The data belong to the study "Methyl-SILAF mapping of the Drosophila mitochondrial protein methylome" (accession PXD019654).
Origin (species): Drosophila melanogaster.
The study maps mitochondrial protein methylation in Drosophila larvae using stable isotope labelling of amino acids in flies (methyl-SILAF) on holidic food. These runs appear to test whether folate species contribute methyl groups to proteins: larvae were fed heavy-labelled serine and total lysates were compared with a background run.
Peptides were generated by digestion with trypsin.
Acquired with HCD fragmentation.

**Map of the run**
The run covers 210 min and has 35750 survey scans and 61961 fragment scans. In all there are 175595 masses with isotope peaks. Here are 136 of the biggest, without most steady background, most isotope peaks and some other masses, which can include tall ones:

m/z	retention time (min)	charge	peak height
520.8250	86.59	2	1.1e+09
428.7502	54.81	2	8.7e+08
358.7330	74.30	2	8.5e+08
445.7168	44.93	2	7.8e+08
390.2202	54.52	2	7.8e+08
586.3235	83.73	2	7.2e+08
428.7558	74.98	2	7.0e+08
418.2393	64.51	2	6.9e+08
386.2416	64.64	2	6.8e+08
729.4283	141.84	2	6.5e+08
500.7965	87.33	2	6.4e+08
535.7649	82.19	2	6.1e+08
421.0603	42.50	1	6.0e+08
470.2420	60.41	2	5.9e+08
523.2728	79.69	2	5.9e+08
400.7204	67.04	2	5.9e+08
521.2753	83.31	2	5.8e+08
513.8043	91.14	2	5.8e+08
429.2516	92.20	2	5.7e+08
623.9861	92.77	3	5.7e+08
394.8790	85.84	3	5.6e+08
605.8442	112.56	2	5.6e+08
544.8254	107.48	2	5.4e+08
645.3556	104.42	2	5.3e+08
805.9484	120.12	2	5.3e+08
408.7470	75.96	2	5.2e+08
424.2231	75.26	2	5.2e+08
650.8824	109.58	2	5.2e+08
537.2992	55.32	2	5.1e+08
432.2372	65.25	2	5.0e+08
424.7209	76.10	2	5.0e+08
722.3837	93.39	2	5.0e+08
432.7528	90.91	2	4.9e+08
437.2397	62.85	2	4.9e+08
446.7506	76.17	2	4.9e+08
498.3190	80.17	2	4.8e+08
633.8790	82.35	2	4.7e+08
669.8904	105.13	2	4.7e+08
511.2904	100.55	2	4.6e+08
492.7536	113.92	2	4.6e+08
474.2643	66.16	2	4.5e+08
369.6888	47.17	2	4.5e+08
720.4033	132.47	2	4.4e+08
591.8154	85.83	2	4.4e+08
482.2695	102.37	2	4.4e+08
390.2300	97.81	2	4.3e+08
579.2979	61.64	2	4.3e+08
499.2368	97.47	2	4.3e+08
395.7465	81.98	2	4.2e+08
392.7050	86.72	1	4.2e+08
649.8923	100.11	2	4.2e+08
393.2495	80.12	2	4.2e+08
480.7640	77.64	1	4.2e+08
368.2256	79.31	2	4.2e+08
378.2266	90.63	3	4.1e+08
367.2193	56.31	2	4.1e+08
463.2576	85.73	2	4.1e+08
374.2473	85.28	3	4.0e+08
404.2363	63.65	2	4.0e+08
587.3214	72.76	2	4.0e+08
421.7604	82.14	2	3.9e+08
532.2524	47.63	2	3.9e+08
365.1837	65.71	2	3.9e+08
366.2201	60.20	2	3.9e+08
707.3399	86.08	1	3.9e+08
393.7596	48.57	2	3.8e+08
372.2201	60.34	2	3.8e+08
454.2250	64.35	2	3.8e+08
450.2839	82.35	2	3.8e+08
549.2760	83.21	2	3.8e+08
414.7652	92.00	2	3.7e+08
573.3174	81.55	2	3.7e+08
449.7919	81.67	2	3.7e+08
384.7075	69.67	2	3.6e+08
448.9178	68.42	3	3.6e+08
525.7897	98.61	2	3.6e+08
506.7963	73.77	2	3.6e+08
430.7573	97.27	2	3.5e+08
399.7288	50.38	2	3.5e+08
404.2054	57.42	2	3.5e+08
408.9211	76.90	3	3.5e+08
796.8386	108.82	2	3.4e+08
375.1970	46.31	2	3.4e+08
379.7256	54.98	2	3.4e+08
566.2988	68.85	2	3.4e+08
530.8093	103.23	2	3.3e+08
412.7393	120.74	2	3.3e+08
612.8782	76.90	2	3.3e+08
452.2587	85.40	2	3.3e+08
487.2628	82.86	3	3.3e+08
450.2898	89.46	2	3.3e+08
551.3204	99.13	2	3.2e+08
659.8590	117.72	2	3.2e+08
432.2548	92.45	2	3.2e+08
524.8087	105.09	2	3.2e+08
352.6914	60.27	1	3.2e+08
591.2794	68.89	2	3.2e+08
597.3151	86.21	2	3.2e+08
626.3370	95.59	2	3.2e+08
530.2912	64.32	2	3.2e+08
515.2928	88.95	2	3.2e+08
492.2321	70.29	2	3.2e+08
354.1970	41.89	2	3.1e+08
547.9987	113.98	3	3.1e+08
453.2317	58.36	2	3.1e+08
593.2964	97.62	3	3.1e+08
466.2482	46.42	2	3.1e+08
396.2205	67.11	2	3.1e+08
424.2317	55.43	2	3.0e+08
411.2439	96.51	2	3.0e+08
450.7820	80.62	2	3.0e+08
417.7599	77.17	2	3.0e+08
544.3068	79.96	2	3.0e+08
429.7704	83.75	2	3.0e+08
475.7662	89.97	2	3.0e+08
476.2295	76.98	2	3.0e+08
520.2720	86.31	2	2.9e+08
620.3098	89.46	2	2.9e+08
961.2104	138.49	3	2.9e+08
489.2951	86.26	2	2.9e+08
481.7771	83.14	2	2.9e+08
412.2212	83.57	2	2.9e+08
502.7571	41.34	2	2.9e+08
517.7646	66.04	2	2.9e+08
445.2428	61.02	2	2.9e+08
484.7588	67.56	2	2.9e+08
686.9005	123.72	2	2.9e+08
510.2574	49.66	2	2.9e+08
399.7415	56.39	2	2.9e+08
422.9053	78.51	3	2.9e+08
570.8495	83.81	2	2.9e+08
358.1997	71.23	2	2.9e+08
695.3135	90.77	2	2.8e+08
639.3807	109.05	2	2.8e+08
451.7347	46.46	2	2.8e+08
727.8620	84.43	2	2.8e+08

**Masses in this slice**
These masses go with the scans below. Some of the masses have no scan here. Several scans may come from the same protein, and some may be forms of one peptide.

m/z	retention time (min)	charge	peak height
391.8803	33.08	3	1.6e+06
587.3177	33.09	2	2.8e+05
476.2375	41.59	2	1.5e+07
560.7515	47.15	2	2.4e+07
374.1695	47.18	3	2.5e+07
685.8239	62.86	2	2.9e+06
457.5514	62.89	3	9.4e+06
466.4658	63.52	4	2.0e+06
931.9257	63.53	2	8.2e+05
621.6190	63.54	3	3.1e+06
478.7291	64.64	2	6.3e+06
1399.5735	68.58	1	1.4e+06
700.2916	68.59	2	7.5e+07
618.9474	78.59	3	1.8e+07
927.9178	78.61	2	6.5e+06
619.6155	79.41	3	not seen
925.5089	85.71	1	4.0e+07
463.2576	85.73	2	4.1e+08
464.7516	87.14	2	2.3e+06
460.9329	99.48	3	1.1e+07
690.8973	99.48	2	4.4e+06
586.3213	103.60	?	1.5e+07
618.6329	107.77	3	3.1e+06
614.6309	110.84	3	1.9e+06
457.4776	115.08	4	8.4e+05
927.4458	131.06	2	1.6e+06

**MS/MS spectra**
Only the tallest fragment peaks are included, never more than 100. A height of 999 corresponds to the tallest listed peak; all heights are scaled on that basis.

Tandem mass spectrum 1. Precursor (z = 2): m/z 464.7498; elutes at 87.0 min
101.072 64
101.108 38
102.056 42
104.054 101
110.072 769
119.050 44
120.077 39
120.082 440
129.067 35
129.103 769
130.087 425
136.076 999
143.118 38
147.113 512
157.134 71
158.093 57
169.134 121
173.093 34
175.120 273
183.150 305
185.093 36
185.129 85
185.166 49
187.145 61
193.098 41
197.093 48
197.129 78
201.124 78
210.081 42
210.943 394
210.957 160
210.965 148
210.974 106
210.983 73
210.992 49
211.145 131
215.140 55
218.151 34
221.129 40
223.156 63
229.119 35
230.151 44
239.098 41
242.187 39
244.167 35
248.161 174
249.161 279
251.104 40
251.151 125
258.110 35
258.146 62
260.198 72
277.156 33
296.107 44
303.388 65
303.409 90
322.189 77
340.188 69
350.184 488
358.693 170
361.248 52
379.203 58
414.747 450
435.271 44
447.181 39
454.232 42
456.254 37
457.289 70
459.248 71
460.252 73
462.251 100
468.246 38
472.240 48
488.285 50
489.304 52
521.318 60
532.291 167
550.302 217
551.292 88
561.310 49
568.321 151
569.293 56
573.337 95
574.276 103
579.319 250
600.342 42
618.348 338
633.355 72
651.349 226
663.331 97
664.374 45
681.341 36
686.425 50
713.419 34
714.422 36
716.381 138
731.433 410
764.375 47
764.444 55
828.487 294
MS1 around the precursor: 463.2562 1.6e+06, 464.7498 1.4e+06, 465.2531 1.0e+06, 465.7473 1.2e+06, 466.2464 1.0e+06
Peak annotations:
m/z 110.072: immonium H
m/z 129.103: y1-H2O
m/z 147.113: y1
m/z 350.184: b3
m/z 130.087: y1-NH3
m/z 579.319: y5
m/z 550.302: b5
m/z 248.161: y2
m/z 358.693: y6²⁺
m/z 532.291: b5-H2O
m/z 716.381: y6
m/z 104.054: immonium M
m/z 663.331: b6-H2O
m/z 185.129: a2
m/z 322.189: a3
m/z 379.203: y3
m/z 561.310: y5-H2O
m/z 764.375: b7-H2O
m/z 230.151: y2-H2O
m/z 101.108: immonium K
m/z 681.341: b6
Rank 1: [Formyl]-ALHLSMTK (probable)
Protein: Cytochrome b-c1 complex subunit 7 (UQCR-14, Q9VXI6)

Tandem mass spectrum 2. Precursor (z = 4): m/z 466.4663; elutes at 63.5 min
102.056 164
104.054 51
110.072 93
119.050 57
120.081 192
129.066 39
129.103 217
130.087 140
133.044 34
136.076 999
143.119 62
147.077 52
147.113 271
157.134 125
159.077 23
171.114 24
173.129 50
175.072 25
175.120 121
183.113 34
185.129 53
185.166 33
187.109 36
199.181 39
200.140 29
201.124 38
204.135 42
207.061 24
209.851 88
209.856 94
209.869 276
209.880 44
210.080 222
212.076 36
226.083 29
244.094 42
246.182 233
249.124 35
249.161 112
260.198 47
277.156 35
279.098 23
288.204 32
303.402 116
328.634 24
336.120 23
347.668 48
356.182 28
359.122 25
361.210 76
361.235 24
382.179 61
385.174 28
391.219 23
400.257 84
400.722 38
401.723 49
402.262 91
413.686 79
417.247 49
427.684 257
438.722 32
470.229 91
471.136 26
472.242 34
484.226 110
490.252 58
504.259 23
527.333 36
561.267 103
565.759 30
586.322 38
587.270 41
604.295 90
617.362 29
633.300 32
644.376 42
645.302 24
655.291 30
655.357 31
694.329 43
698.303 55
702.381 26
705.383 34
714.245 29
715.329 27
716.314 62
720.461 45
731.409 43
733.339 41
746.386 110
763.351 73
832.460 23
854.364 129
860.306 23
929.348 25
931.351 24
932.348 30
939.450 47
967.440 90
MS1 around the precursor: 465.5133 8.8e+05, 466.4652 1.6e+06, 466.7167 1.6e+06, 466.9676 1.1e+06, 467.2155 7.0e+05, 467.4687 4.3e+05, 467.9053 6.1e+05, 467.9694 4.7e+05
Peak annotations:
m/z 136.076: immonium Y
m/z 147.113: y1
m/z 427.684: b7²⁺
m/z 246.182: y2
m/z 129.103: y1-H2O
m/z 102.056: immonium E
m/z 130.087: y1-NH3
m/z 854.364: b7
m/z 484.226: b8²⁺
m/z 110.072: immonium H
m/z 604.295: y5
m/z 967.440: b8
m/z 361.210: y3
m/z 143.119: a2
m/z 716.314: y6-NH3
m/z 490.252: y4
m/z 347.668: b6²⁺
m/z 939.450: a8
m/z 694.329: b6
m/z 587.270: y5-NH3
m/z 733.339: y6
m/z 472.242: y4-H2O
m/z 133.044: immonium C(cam)
m/z 565.759: b9²⁺
m/z 715.329: y6-H2O
m/z 359.122: NED internal
m/z 171.114: b2
Rank 1: GLHRDDC[Carbamidomethyl]LYENEDVK (secure)
Protein: Cytochrome b-c1 complex subunit 7 (UQCR-14, Q9VXI6)

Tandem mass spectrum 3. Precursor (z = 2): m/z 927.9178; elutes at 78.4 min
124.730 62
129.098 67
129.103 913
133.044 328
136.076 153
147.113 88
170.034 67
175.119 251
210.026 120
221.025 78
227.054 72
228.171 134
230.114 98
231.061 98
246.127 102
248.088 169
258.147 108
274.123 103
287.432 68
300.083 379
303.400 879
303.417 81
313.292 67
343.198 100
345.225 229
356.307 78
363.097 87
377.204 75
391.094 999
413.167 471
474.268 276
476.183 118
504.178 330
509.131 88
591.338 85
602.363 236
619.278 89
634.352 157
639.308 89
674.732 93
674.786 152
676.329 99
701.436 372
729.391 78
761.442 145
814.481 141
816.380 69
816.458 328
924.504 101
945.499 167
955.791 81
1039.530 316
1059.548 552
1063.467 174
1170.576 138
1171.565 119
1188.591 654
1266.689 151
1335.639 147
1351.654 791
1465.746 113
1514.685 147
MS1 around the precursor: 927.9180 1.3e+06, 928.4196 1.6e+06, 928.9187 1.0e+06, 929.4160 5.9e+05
Peak annotations:
m/z 391.094: b3
m/z 1351.654: y11
m/z 1188.591: y10
m/z 1059.548: y9
m/z 701.436: y6
m/z 504.178: b4
m/z 133.044: immonium C(cam)
m/z 816.458: y7
m/z 474.268: y4
m/z 175.119: y1
m/z 602.363: y5
m/z 345.225: y3
m/z 945.499: y8
m/z 136.076: immonium Y
m/z 1170.576: y10-H2O
m/z 228.171: VK internal
m/z 1171.565: y10-NH3
m/z 476.183: a4
m/z 258.147: KE internal
m/z 274.123: C[Carbamidomethyl]L internal
m/z 246.127: C[Carbamidomethyl]L-CO internal
m/z 343.198: DVK internal
m/z 676.329: y11²⁺
m/z 231.061: b2
m/z 363.097: a3
Rank 1: DDC[Carbamidomethyl]LYENEDVKEAVR (secure)
Protein: Cytochrome b-c1 complex subunit 7 (UQCR-14, Q9VXI6)

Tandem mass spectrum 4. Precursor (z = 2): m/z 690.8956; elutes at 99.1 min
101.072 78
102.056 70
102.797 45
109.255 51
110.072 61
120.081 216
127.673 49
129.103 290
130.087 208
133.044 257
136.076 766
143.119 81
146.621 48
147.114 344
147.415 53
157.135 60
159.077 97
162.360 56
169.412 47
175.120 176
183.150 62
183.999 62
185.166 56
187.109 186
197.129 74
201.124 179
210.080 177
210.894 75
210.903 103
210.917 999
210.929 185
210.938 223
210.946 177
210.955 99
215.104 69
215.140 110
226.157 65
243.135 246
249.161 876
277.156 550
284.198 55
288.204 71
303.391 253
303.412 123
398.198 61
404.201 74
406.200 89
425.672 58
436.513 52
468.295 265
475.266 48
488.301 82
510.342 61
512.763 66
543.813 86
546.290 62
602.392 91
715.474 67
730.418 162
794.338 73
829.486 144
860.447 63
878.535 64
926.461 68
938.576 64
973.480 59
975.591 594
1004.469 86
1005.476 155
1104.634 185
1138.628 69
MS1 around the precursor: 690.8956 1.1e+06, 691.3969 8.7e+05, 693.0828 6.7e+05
Peak annotations:
m/z 249.161: a2
m/z 136.076: immonium Y
m/z 975.591: y8
m/z 277.156: b2
m/z 147.114: y1
m/z 129.103: y1-H2O
m/z 130.087: y1-NH3
m/z 1104.634: y9
m/z 730.418: PYLKEV internal
m/z 602.392: y5
m/z 406.200: b3
m/z 543.813: y9-H2O²⁺
m/z 488.301: y8²⁺
m/z 102.056: immonium E
m/z 715.474: y6
m/z 878.535: y7
Rank 1: YLEPYLKEVVK (secure)
Protein: Cytochrome b-c1 complex subunit 7 (UQCR-14, Q9VXI6)

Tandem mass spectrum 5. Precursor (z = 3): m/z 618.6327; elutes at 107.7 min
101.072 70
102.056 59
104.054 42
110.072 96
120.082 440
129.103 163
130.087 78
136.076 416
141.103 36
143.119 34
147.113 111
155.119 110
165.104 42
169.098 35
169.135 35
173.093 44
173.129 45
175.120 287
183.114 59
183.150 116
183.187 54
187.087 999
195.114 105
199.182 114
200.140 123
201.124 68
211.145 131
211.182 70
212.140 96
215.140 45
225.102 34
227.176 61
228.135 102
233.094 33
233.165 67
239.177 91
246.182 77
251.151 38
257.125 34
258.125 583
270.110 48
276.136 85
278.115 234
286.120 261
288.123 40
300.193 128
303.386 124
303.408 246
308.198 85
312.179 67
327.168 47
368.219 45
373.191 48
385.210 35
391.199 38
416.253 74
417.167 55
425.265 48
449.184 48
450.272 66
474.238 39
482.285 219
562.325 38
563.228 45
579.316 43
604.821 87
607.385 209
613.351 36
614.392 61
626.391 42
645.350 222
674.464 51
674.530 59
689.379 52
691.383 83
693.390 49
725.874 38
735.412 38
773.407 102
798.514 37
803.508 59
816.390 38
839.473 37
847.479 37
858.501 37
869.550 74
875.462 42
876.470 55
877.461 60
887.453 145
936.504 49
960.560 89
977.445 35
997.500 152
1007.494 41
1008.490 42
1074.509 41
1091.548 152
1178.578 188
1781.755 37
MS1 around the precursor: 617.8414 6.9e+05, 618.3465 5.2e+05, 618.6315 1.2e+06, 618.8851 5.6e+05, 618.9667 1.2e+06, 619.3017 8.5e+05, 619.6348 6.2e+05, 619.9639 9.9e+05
Peak annotations:
m/z 187.087: a1
m/z 258.125: a2
m/z 120.082: immonium F
m/z 136.076: immonium Y
m/z 175.120: y1
m/z 286.120: b2
m/z 278.115: YN internal
m/z 645.350: y5
m/z 482.285: y4
m/z 1178.578: y10
m/z 1091.548: y9
m/z 887.453: y7
m/z 200.140: NL-CO internal
m/z 228.135: NL internal
m/z 773.407: y6
m/z 110.072: immonium H
m/z 101.072: immonium Q
m/z 201.124: LS internal
m/z 312.179: y2
m/z 183.114: LS-H2O internal
m/z 425.265: y3
m/z 449.184: b3
m/z 173.129: LS-CO internal
m/z 563.228: b4
m/z 1074.509: y9-NH3
m/z 251.151: LH internal
m/z 391.199: YNL internal
Rank 1: [Formyl]-WAYNLSGFNQYGLHR (probable)
Protein: Cytochrome b-c1 complex subunit 7 (UQCR-14, Q9VXI6)

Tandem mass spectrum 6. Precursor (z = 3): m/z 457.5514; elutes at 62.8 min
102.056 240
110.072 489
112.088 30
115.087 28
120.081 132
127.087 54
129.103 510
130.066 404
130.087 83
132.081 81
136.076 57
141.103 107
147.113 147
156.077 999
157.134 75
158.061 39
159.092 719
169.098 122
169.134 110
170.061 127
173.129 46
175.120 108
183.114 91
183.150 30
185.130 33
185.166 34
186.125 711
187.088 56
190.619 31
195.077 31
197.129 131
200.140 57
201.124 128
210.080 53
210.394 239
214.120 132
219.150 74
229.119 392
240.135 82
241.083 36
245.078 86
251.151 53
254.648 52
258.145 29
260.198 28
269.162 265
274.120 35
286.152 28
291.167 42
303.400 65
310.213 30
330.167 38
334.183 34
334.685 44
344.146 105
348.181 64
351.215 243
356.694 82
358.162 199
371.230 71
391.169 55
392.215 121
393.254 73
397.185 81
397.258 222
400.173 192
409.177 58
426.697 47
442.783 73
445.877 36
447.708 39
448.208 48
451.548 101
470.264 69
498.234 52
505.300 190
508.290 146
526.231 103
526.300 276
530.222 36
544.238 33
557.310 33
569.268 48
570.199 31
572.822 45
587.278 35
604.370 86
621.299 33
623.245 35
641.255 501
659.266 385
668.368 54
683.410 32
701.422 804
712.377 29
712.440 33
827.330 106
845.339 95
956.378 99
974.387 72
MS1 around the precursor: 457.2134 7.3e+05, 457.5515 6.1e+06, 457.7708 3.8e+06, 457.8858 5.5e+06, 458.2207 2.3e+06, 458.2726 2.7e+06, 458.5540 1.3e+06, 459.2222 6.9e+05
Peak annotations:
m/z 156.077: y1
m/z 159.092: immonium W
m/z 641.255: b5-H2O
m/z 110.072: immonium H
m/z 659.266: b5
m/z 526.300: y4
m/z 269.162: y2
m/z 102.056: a1
m/z 397.258: y3
m/z 508.290: y4-H2O
m/z 827.330: b6-H2O
m/z 526.231: b4-H2O
m/z 451.548: precursor-H2O³⁺
m/z 956.378: b7-H2O
m/z 845.339: b6
m/z 356.694: y5²⁺
m/z 397.185: b3-H2O
m/z 974.387: b7
m/z 371.230: EKI internal
m/z 348.181: y5-NH3²⁺
m/z 251.151: y2-H2O
m/z 254.648: y4-H2O²⁺
m/z 241.083: b2-H2O
m/z 530.222: ERED internal
m/z 544.238: b4
m/z 557.310: WEKI internal
m/z 621.299: y9²⁺
m/z 190.619: y3-NH3²⁺
m/z 112.088: immonium R-NH3
m/z 712.377: y5
Rank 1: EEREDWEKIH (secure)
Protein: Cytochrome b-c1 complex subunit 7 (UQCR-14, Q9VXI6)
Likely also present: NVPVITGSK, 2+, precursor 457.77. Ions: y1 147.113, b2 214.120, y3 291.167, y4 392.215, y5 505.300, y6 604.370, y7 701.422

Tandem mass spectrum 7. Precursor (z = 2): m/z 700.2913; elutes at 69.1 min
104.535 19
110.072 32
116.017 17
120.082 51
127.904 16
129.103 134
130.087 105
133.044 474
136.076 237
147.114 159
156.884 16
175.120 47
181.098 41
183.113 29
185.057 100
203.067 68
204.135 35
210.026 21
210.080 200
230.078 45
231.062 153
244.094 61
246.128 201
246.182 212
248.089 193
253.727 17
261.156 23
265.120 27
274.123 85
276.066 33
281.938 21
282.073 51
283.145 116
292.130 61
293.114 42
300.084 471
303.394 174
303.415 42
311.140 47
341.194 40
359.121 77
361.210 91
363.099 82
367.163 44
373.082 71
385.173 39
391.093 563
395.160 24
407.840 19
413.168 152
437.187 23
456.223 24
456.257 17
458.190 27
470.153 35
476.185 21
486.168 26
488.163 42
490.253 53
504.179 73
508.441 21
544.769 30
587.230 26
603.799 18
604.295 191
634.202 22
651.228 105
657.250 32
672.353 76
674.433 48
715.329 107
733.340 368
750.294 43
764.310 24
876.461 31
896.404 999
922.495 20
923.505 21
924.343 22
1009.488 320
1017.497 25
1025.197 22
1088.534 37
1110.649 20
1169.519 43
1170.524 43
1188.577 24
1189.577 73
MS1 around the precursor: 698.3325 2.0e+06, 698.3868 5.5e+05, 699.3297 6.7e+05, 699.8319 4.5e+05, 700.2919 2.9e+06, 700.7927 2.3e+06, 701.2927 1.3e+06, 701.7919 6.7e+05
Compared with scan 3, this peptide measures about 455.25 Da lighter. Shared peaks include that scan's b2, b3 and b4. Shifted by that mass: scan 3's y5 to 147.114 (y1 here), y6 to 246.182 (y2 here), y7 to 361.210 (y3 here), y8 to 490.253 (y4 here), y9 to 604.295 (y5 here).
Peak annotations:
m/z 896.404: y7
m/z 391.093: b3
m/z 133.044: immonium C(cam)
m/z 733.340: y6
m/z 1009.488: y8
m/z 136.076: immonium Y
m/z 246.182: y2
m/z 246.128: C[Carbamidomethyl]L-CO internal
m/z 604.295: y5
m/z 147.114: y1
m/z 231.062: b2
m/z 129.103: y1-H2O
m/z 715.329: y6-H2O
m/z 130.087: y1-NH3
m/z 361.210: y3
m/z 274.123: C[Carbamidomethyl]L internal
m/z 363.099: a3
m/z 359.121: NED internal
m/z 504.179: b4
m/z 373.082: b3-H2O
m/z 203.067: a2
m/z 244.094: EN internal
m/z 490.253: y4
m/z 1170.524: y9 iso1
m/z 1169.519: y9
m/z 488.163: ENED internal
m/z 293.114: YE internal
m/z 276.066: DC[Carbamidomethyl] internal
m/z 265.120: YE-CO internal
m/z 458.190: NEDV internal
m/z 486.168: b4-H2O
m/z 437.187: C[Carbamidomethyl]LY internal
m/z 476.185: a4
Rank 1: DDC[Carbamidomethyl]LYENEDVK (secure)
Protein: Cytochrome b-c1 complex subunit 7 (UQCR-14, Q9VXI6)

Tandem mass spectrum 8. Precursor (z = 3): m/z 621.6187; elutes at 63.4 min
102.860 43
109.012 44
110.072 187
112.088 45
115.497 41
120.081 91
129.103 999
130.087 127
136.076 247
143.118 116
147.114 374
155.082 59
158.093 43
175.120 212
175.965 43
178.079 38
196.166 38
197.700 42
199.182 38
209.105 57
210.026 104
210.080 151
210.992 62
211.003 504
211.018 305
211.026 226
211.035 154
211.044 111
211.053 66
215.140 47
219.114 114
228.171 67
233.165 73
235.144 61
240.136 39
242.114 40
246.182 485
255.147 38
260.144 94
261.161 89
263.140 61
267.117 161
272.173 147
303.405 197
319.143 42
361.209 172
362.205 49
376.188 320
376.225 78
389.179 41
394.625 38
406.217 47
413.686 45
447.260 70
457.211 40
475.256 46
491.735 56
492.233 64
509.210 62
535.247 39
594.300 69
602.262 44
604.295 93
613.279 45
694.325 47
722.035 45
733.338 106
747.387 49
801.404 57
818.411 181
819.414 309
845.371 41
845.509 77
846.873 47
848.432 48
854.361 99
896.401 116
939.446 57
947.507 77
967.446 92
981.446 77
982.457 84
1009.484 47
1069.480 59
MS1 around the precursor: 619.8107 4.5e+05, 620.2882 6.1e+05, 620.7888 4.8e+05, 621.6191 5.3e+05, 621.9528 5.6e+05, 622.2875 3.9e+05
The same neutral mass as scan 2, in a different charge state and at about the same time. Recurring here: that scan's b6, b7, b8, y1, y2, y3, y5 and y6.
Peak annotations:
m/z 129.103: y1-H2O
m/z 246.182: y2
m/z 147.114: y1
m/z 136.076: immonium Y
m/z 110.072: immonium H
m/z 361.209: y3
m/z 130.087: y1-NH3
m/z 143.118: a2
m/z 896.401: y7
m/z 733.338: y6
m/z 854.361: b7
m/z 604.295: y5
m/z 967.446: b8
m/z 228.171: y2-H2O
m/z 939.446: a8
m/z 1009.484: y8
m/z 846.873: y13²⁺
m/z 694.325: b6
m/z 112.088: immonium R-NH3
Rank 1: GLHRDDC[Carbamidomethyl]LYENEDVK (secure)
Protein: Cytochrome b-c1 complex subunit 7 (UQCR-14, Q9VXI6)

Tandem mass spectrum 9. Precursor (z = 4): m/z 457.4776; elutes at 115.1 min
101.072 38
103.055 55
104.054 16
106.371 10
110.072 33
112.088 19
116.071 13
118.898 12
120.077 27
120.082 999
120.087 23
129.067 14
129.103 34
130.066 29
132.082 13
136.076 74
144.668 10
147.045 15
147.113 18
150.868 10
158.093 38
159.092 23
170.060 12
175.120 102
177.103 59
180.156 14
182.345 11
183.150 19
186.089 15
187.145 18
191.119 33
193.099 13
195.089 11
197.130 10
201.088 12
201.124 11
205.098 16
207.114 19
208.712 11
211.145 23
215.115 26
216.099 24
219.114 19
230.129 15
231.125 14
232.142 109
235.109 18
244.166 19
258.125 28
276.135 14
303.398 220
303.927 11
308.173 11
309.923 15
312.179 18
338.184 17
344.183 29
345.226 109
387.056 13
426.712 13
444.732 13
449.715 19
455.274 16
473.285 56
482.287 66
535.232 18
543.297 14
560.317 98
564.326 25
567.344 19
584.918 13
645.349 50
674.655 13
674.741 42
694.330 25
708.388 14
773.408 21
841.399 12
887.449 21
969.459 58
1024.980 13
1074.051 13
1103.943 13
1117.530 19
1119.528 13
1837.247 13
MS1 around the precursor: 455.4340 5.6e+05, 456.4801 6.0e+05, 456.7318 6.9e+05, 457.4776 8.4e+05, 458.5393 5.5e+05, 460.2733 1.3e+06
Peak annotations:
m/z 120.082: immonium F
m/z 175.120: y1
m/z 136.076: immonium Y
m/z 482.287: y4
m/z 177.103: GF-CO internal
m/z 645.349: y5
m/z 101.072: immonium Q
m/z 158.093: y1-NH3
m/z 110.072: immonium H
m/z 258.125: b2
m/z 159.092: immonium W
m/z 887.449: y7
m/z 773.408: y6
m/z 207.114: AY-CO internal
m/z 112.088: immonium R-NH3
m/z 312.179: y2
m/z 535.232: b4
m/z 235.109: AY internal
m/z 205.098: GF internal
m/z 230.129: a2
m/z 308.173: GLH internal
m/z 201.124: LS internal
Rank 1: WAYNLSGFNQYGLHR with an M+1 precursor (secure)
Protein: Cytochrome b-c1 complex subunit 7 (UQCR-14, Q9VXI6)

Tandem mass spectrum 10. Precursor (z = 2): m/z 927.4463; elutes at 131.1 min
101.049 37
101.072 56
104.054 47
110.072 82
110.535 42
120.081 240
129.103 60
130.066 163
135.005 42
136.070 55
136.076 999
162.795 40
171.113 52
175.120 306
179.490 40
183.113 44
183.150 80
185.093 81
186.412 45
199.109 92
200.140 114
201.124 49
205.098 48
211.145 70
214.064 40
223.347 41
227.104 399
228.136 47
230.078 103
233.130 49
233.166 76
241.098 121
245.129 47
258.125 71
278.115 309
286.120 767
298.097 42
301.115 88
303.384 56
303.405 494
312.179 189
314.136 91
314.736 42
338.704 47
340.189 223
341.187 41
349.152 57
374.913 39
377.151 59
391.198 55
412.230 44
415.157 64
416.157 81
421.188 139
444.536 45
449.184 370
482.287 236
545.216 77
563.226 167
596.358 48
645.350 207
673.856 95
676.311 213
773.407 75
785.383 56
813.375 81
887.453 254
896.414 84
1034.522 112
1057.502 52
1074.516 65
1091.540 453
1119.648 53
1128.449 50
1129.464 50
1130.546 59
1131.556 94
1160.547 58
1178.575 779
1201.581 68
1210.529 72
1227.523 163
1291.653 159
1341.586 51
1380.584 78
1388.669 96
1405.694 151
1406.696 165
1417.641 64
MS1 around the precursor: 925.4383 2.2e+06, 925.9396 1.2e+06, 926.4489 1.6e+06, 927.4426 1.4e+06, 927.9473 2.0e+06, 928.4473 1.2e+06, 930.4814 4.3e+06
Same neutral mass as scan 5, in a different charge state, but 23 min later. Recurring here: that scan's y1, y2, y4, y5, y6, y7, y9 and y10.
Peak annotations:
m/z 136.076: immonium Y
m/z 1178.575: y10
m/z 286.120: b2
m/z 1091.540: y9
m/z 449.184: b3
m/z 278.115: YN internal
m/z 175.120: y1
m/z 887.453: y7
m/z 120.081: immonium F
m/z 482.287: y4
m/z 676.311: b5
m/z 645.350: y5
m/z 312.179: y2
m/z 563.226: b4
m/z 1406.696: y12 iso1
m/z 1291.653: y11
m/z 1405.694: y12
m/z 421.188: a3
m/z 200.140: NL-CO internal
m/z 1034.522: y8
m/z 1388.669: y12-NH3
m/z 110.072: immonium H
m/z 545.216: b4-H2O
m/z 773.407: y6
m/z 258.125: a2
m/z 1074.516: y9-NH3
m/z 349.152: AYN internal
m/z 101.072: immonium Q
m/z 391.198: YNL internal
m/z 171.113: GL internal
m/z 201.124: LS internal
m/z 205.098: GF internal
m/z 228.136: NL internal
m/z 183.113: LS-H2O internal
Rank 1: [Formyl]-WAYNLSGFNQYGLHR (probable)
Protein: Cytochrome b-c1 complex subunit 7 (UQCR-14, Q9VXI6)

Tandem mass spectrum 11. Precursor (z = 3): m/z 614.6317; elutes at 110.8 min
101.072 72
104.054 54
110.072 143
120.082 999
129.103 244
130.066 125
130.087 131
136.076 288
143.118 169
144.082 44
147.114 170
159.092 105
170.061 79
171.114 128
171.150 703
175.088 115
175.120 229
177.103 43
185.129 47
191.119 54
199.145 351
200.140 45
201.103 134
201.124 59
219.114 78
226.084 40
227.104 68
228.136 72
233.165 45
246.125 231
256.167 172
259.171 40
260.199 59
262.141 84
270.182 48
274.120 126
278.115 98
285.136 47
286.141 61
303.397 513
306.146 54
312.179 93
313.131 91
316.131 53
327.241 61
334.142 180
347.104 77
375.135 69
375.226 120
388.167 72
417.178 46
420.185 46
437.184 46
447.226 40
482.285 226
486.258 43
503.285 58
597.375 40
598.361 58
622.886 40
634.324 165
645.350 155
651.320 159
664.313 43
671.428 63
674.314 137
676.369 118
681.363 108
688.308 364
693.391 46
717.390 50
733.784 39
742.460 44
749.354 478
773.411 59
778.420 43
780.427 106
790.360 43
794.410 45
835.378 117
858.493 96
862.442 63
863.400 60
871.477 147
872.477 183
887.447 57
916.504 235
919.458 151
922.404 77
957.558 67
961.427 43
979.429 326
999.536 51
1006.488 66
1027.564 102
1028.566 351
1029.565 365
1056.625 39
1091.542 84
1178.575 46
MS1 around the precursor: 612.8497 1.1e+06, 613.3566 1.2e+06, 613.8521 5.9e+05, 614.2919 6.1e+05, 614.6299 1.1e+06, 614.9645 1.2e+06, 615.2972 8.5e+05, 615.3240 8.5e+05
Peak annotations:
m/z 120.082: immonium F
m/z 749.354: y6
m/z 688.308: b5
m/z 979.429: b8
m/z 129.103: y1-H2O
m/z 147.114: y1
m/z 634.324: y5
m/z 919.458: y8
m/z 130.087: y1-NH3
m/z 375.226: y3
m/z 835.378: b6
m/z 159.092: immonium W
m/z 262.141: y2
m/z 922.404: b7
m/z 101.072: immonium Q
m/z 375.135: DMQ internal
m/z 1006.488: y9
m/z 862.442: y7
m/z 286.141: GID internal
m/z 503.285: y4
m/z 104.054: immonium M
m/z 486.258: y4-NH3
m/z 961.427: b8-H2O
m/z 790.360: b13²⁺
Rank 1: WRTEDFSGIDMQLDK with an M+1 precursor (probable)
Protein: NADPH:adrenodoxin oxidoreductase, mitochondrial (dare, Q9V3T9)

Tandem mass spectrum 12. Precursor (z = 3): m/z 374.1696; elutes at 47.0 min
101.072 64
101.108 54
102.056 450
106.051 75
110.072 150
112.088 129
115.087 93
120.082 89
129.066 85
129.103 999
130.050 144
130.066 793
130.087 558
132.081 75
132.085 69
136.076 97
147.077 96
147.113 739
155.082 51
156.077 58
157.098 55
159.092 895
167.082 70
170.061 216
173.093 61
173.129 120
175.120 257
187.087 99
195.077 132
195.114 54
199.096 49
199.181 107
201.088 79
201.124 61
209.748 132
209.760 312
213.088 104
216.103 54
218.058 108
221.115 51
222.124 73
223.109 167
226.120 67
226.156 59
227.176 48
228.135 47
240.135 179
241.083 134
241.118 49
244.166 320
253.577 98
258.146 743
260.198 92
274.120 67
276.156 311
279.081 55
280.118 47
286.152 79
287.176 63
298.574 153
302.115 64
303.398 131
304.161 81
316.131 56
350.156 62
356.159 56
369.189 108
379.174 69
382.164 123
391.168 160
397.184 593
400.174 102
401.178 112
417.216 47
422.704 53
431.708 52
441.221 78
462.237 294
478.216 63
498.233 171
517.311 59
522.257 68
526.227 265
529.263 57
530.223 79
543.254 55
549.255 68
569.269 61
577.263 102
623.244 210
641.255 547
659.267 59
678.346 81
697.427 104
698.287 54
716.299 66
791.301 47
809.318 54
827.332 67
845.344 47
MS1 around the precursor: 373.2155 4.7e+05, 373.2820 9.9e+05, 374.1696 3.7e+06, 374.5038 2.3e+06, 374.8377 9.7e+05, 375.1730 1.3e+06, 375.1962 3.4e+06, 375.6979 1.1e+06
Compared with scan 6, the neutral mass is about 250.15 Da lighter. Recurring here: scan 6's b5 and b6. Moved by the same mass: scan 6's y3 to 147.113 (y1 here), y4 to 276.156 (y2 here), y5 to 462.237 (y3 here).
Peak annotations:
m/z 129.103: y1-H2O
m/z 159.092: immonium W
m/z 258.146: y2-H2O
m/z 147.113: y1
m/z 397.184: b3-H2O
m/z 130.087: y1-NH3
m/z 641.255: b5-H2O
m/z 102.056: a1
m/z 276.156: y2
m/z 462.237: y3
m/z 526.227: b4-H2O
m/z 223.109: y3-NH3²⁺
m/z 241.083: b2-H2O
m/z 112.088: immonium R-NH3
m/z 401.178: RED internal
m/z 577.263: y4
m/z 286.152: ER internal
m/z 530.223: ERED internal
m/z 274.120: DW-CO internal
m/z 827.332: b6-H2O
m/z 302.115: DW internal
m/z 659.267: b5
m/z 316.131: WE internal
m/z 101.108: immonium K
m/z 422.704: y6-H2O²⁺
m/z 431.708: y6²⁺
m/z 199.096: b3-H2O²⁺
m/z 845.344: b6
Rank 1: EEREDWEK (secure)
Protein: Cytochrome b-c1 complex subunit 7 (UQCR-14, Q9VXI6)

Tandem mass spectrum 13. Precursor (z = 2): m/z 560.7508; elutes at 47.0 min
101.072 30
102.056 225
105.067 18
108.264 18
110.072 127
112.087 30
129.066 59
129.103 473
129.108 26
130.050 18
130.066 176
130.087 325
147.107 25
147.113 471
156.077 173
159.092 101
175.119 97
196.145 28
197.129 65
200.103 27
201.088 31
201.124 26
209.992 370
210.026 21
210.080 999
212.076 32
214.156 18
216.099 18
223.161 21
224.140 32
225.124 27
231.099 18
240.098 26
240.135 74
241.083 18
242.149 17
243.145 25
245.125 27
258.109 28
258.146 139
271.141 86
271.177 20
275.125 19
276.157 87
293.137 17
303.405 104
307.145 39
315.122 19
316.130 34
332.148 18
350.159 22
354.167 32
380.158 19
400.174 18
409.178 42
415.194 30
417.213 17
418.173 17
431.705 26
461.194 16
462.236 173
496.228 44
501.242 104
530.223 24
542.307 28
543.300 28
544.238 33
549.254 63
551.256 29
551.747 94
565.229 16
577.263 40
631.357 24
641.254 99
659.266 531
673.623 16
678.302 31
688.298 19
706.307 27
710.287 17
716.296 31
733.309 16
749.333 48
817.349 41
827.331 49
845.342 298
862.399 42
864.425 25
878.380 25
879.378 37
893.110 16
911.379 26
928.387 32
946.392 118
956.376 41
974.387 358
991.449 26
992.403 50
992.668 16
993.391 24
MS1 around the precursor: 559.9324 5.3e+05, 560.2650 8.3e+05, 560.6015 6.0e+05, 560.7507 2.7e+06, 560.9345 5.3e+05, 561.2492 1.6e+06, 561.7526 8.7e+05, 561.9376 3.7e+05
The same neutral mass as scan 12, at another charge and at about the same time. Shared peaks include that scan's b5, b6, y1, y2, y3, y4 and y6²⁺.
Peak annotations:
m/z 659.266: b5
m/z 129.103: y1-H2O
m/z 147.113: y1
m/z 974.387: b7
m/z 130.087: y1-NH3
m/z 845.342: b6
m/z 102.056: a1
m/z 462.236: y3
m/z 258.146: y2-H2O
m/z 946.392: a7
m/z 159.092: immonium W
m/z 641.254: b5-H2O
m/z 551.747: precursor-H2O²⁺
m/z 276.157: y2
m/z 827.331: b6-H2O
m/z 496.228: y7²⁺
m/z 862.399: y6
m/z 817.349: a6
m/z 956.376: b7-H2O
m/z 577.263: y4
m/z 316.130: WE internal
m/z 544.238: b4
m/z 112.087: immonium R-NH3
m/z 415.194: b3
m/z 706.307: y5
m/z 431.705: y6²⁺
m/z 991.449: y7
m/z 530.223: ERED internal
m/z 688.298: y5-H2O
m/z 231.099: a2
m/z 241.083: b2-H2O
Rank 1: EEREDWEK (secure)
Protein: Cytochrome b-c1 complex subunit 7 (UQCR-14, Q9VXI6)

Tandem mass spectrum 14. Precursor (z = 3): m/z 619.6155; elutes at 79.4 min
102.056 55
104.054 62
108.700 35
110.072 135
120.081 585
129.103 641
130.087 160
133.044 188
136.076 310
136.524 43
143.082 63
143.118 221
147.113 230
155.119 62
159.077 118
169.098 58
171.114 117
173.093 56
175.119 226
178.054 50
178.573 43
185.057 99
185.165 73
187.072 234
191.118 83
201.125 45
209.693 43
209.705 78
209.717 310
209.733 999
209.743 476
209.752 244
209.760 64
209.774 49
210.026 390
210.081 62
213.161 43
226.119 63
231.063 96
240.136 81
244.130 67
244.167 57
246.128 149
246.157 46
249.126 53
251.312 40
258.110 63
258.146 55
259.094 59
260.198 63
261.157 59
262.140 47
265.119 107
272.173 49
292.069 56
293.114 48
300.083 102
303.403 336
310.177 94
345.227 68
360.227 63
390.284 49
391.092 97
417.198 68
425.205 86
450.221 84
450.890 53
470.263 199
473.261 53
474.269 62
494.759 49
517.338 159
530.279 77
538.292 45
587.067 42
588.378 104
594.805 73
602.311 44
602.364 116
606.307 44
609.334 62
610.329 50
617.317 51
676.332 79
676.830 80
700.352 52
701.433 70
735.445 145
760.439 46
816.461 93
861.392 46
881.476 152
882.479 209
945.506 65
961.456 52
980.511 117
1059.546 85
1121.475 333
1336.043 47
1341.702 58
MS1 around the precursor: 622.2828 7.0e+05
Peak annotations:
m/z 136.076: immonium Y
m/z 175.119: y1
m/z 133.044: immonium C(cam)
m/z 602.364: y5
m/z 391.092: b3
m/z 231.063: b2
m/z 816.461: y7
m/z 1059.546: y9
m/z 676.830: y11²⁺ iso1
m/z 676.332: y11²⁺
m/z 530.279: y9²⁺
m/z 594.805: y10²⁺
m/z 701.433: y6
m/z 345.227: y3
m/z 945.506: y8
m/z 474.269: y4
m/z 102.056: immonium E
m/z 473.261: y8²⁺
m/z 861.392: y14-H2O²⁺
Rank 1: DDC[Carbamidomethyl]LYENEDVKEAVR with an M+2 precursor (probable)
Protein: Cytochrome b-c1 complex subunit 7 (UQCR-14, Q9VXI6)

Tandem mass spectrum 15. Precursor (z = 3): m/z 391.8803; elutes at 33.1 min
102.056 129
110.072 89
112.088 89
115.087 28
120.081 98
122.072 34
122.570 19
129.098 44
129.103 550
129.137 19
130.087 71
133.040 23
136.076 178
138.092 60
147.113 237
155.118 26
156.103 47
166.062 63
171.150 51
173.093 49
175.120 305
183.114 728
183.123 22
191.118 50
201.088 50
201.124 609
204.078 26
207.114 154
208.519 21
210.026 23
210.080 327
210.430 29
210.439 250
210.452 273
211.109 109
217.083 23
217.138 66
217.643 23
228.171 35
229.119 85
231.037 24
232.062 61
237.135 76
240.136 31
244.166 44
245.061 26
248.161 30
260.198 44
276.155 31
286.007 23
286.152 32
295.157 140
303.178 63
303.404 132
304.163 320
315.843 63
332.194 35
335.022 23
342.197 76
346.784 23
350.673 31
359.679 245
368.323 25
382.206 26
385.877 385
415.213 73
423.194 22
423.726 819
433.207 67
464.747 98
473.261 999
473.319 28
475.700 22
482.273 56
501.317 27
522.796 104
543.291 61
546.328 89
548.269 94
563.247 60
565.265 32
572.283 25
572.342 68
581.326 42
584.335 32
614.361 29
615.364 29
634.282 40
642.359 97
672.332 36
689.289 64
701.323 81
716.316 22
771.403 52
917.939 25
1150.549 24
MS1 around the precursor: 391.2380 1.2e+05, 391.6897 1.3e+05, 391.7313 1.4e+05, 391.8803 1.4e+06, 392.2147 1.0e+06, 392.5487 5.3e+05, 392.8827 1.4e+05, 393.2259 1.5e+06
Peak annotations:
m/z 473.261: y7²⁺
m/z 423.726: y6²⁺
m/z 201.124: a2
m/z 385.877: precursor-H2O³⁺
m/z 304.163: y2
m/z 175.120: y1
m/z 359.679: y5²⁺
m/z 295.157: y4²⁺
m/z 102.056: a1
m/z 211.109: b2-H2O
m/z 522.796: y8²⁺
m/z 464.747: y7-NH3²⁺
m/z 112.088: immonium R-NH3
m/z 229.119: b2
m/z 701.323: y5-NH3
m/z 415.213: y6-NH3²⁺
m/z 433.207: y3
m/z 315.843: y7³⁺
m/z 543.291: KERE internal
m/z 228.171: VK internal
m/z 286.152: y2-H2O
m/z 350.673: y5-H2O²⁺
m/z 572.283: y4-NH3
Rank 1: EVVKEREER (secure)
Protein: Cytochrome b-c1 complex subunit 7 (UQCR-14, Q9VXI6)

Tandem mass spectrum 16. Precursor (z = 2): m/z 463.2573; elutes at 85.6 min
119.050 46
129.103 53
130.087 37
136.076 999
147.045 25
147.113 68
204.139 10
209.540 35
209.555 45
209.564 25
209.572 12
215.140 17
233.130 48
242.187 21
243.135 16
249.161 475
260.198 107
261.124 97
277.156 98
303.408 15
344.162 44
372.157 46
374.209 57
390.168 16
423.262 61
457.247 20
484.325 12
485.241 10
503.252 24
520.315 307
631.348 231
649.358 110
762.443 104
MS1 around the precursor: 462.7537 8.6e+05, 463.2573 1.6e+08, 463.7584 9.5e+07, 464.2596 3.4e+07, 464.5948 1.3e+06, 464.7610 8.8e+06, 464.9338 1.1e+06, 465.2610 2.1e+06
Compared with scan 4, the neutral mass is about 455.28 Da lighter. Shared peaks include that scan's b2 and y1. Moved by the same mass: that scan's y6 to 260.198 (y2 here), y7 to 423.262 (y3 here), y8 to 520.315 (y4 here), y9 to 649.358 (y5 here).
Peak annotations:
m/z 136.076: immonium Y
m/z 249.161: a2
m/z 520.315: y4
m/z 631.348: y5-H2O
m/z 649.358: y5
m/z 260.198: y2
m/z 762.443: y6
m/z 277.156: b2
m/z 261.124: PY internal
m/z 147.113: y1
m/z 423.262: y3
m/z 374.209: PYL internal
m/z 129.103: y1-H2O
m/z 233.130: PY-CO internal
m/z 372.157: EPY-H2O internal
m/z 130.087: y1-NH3
m/z 503.252: b4
m/z 242.187: y2-H2O
m/z 215.140: LE-CO internal
m/z 390.168: EPY internal
m/z 243.135: LE internal
m/z 485.241: b4-H2O
Rank 1: YLEPYLK (secure)
Protein: Cytochrome b-c1 complex subunit 7 (UQCR-14, Q9VXI6)

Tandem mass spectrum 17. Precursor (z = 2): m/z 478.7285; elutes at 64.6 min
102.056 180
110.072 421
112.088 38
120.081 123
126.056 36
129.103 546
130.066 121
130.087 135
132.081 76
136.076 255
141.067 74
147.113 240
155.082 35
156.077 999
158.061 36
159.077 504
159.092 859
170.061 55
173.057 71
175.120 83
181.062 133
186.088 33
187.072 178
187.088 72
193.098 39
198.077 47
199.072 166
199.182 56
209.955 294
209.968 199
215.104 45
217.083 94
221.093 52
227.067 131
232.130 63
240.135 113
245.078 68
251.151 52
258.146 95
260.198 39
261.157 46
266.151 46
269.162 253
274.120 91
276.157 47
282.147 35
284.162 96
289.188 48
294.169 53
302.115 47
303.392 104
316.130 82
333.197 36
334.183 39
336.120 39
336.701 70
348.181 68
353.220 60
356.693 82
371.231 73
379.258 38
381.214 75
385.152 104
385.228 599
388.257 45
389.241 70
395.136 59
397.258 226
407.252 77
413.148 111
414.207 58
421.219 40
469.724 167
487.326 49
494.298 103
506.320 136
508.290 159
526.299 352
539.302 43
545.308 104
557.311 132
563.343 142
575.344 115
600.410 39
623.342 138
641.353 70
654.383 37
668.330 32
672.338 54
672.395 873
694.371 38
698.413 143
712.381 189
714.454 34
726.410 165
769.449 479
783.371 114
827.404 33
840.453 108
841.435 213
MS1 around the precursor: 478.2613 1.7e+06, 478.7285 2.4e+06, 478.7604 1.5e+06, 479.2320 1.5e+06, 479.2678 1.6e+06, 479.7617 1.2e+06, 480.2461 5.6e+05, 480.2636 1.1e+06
Against scan 6, the neutral mass is about 414.19 Da lighter. Shared peaks include scan 6's y1, y2, y3, y4, y5 and y5²⁺. Moved by the same mass, divided by the ion's charge: scan 6's b5 to 245.078 (b2 here), y9²⁺ to 414.207 (y6²⁺ here).
Peak annotations:
m/z 156.077: y1
m/z 159.092: immonium W
m/z 110.072: immonium H
m/z 526.299: y4
m/z 269.162: y2
m/z 397.258: y3
m/z 712.381: y5
m/z 102.056: a1
m/z 469.724: precursor-H2O²⁺
m/z 508.290: y4-H2O
m/z 557.311: WEKI internal
m/z 227.067: b2-H2O
m/z 783.371: b6-H2O
m/z 413.148: b3-H2O
m/z 217.083: a2
m/z 356.693: y5²⁺
m/z 371.231: EKI internal
m/z 348.181: y5-NH3²⁺
m/z 245.078: b2
m/z 353.220: EKI-H2O internal
m/z 414.207: y6²⁺
m/z 251.151: y2-H2O
m/z 694.371: y5-H2O
m/z 827.404: y6
Rank 1: EDWEKIH (secure)
Protein: Cytochrome b-c1 complex subunit 7 (UQCR-14, Q9VXI6)

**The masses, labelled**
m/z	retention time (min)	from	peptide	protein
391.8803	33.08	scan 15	EVVKEREER	UQCR-14
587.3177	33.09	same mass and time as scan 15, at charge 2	EVVKEREER	UQCR-14
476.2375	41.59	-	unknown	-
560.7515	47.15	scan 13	EEREDWEK	UQCR-14
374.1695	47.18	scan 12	EEREDWEK	UQCR-14
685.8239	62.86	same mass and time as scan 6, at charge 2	EEREDWEKIH	UQCR-14
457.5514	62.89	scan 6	EEREDWEKIH	UQCR-14
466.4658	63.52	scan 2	GLHRDDC[Carbamidomethyl]LYENEDVK	UQCR-14
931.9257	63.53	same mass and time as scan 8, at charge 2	GLHRDDC[Carbamidomethyl]LYENEDVK	UQCR-14
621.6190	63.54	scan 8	GLHRDDC[Carbamidomethyl]LYENEDVK	UQCR-14
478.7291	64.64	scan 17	EDWEKIH	UQCR-14
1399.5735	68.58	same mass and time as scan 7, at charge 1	DDC[Carbamidomethyl]LYENEDVK	UQCR-14
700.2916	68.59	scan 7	DDC[Carbamidomethyl]LYENEDVK	UQCR-14
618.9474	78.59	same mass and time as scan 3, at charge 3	DDC[Carbamidomethyl]LYENEDVKEAVR	UQCR-14
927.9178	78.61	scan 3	DDC[Carbamidomethyl]LYENEDVKEAVR	UQCR-14
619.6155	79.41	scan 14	DDC[Carbamidomethyl]LYENEDVKEAVR with an M+2 precursor	UQCR-14
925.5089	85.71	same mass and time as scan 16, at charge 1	YLEPYLK	UQCR-14
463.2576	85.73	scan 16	YLEPYLK	UQCR-14
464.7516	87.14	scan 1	[Formyl]-ALHLSMTK	UQCR-14
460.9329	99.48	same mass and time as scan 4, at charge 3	YLEPYLKEVVK	UQCR-14
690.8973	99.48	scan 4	YLEPYLKEVVK	UQCR-14
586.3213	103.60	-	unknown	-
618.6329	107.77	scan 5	[Formyl]-WAYNLSGFNQYGLHR	UQCR-14
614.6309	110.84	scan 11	WRTEDFSGIDMQLDK with an M+1 precursor	dare
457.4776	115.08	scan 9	WAYNLSGFNQYGLHR with an M+1 precursor	UQCR-14
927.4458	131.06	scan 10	[Formyl]-WAYNLSGFNQYGLHR	UQCR-14

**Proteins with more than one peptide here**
- Scans 1, 2, 3, 4, 5, 6, 7, 8, 9, 10, 12, 13, 14, 15, 16 and 17: 11 peptides of Cytochrome b-c1 complex subunit 7 (UQCR-14, Q9VXI6). These scans cover residues 19-48, 65-72 and 89-111 of its 111 residues.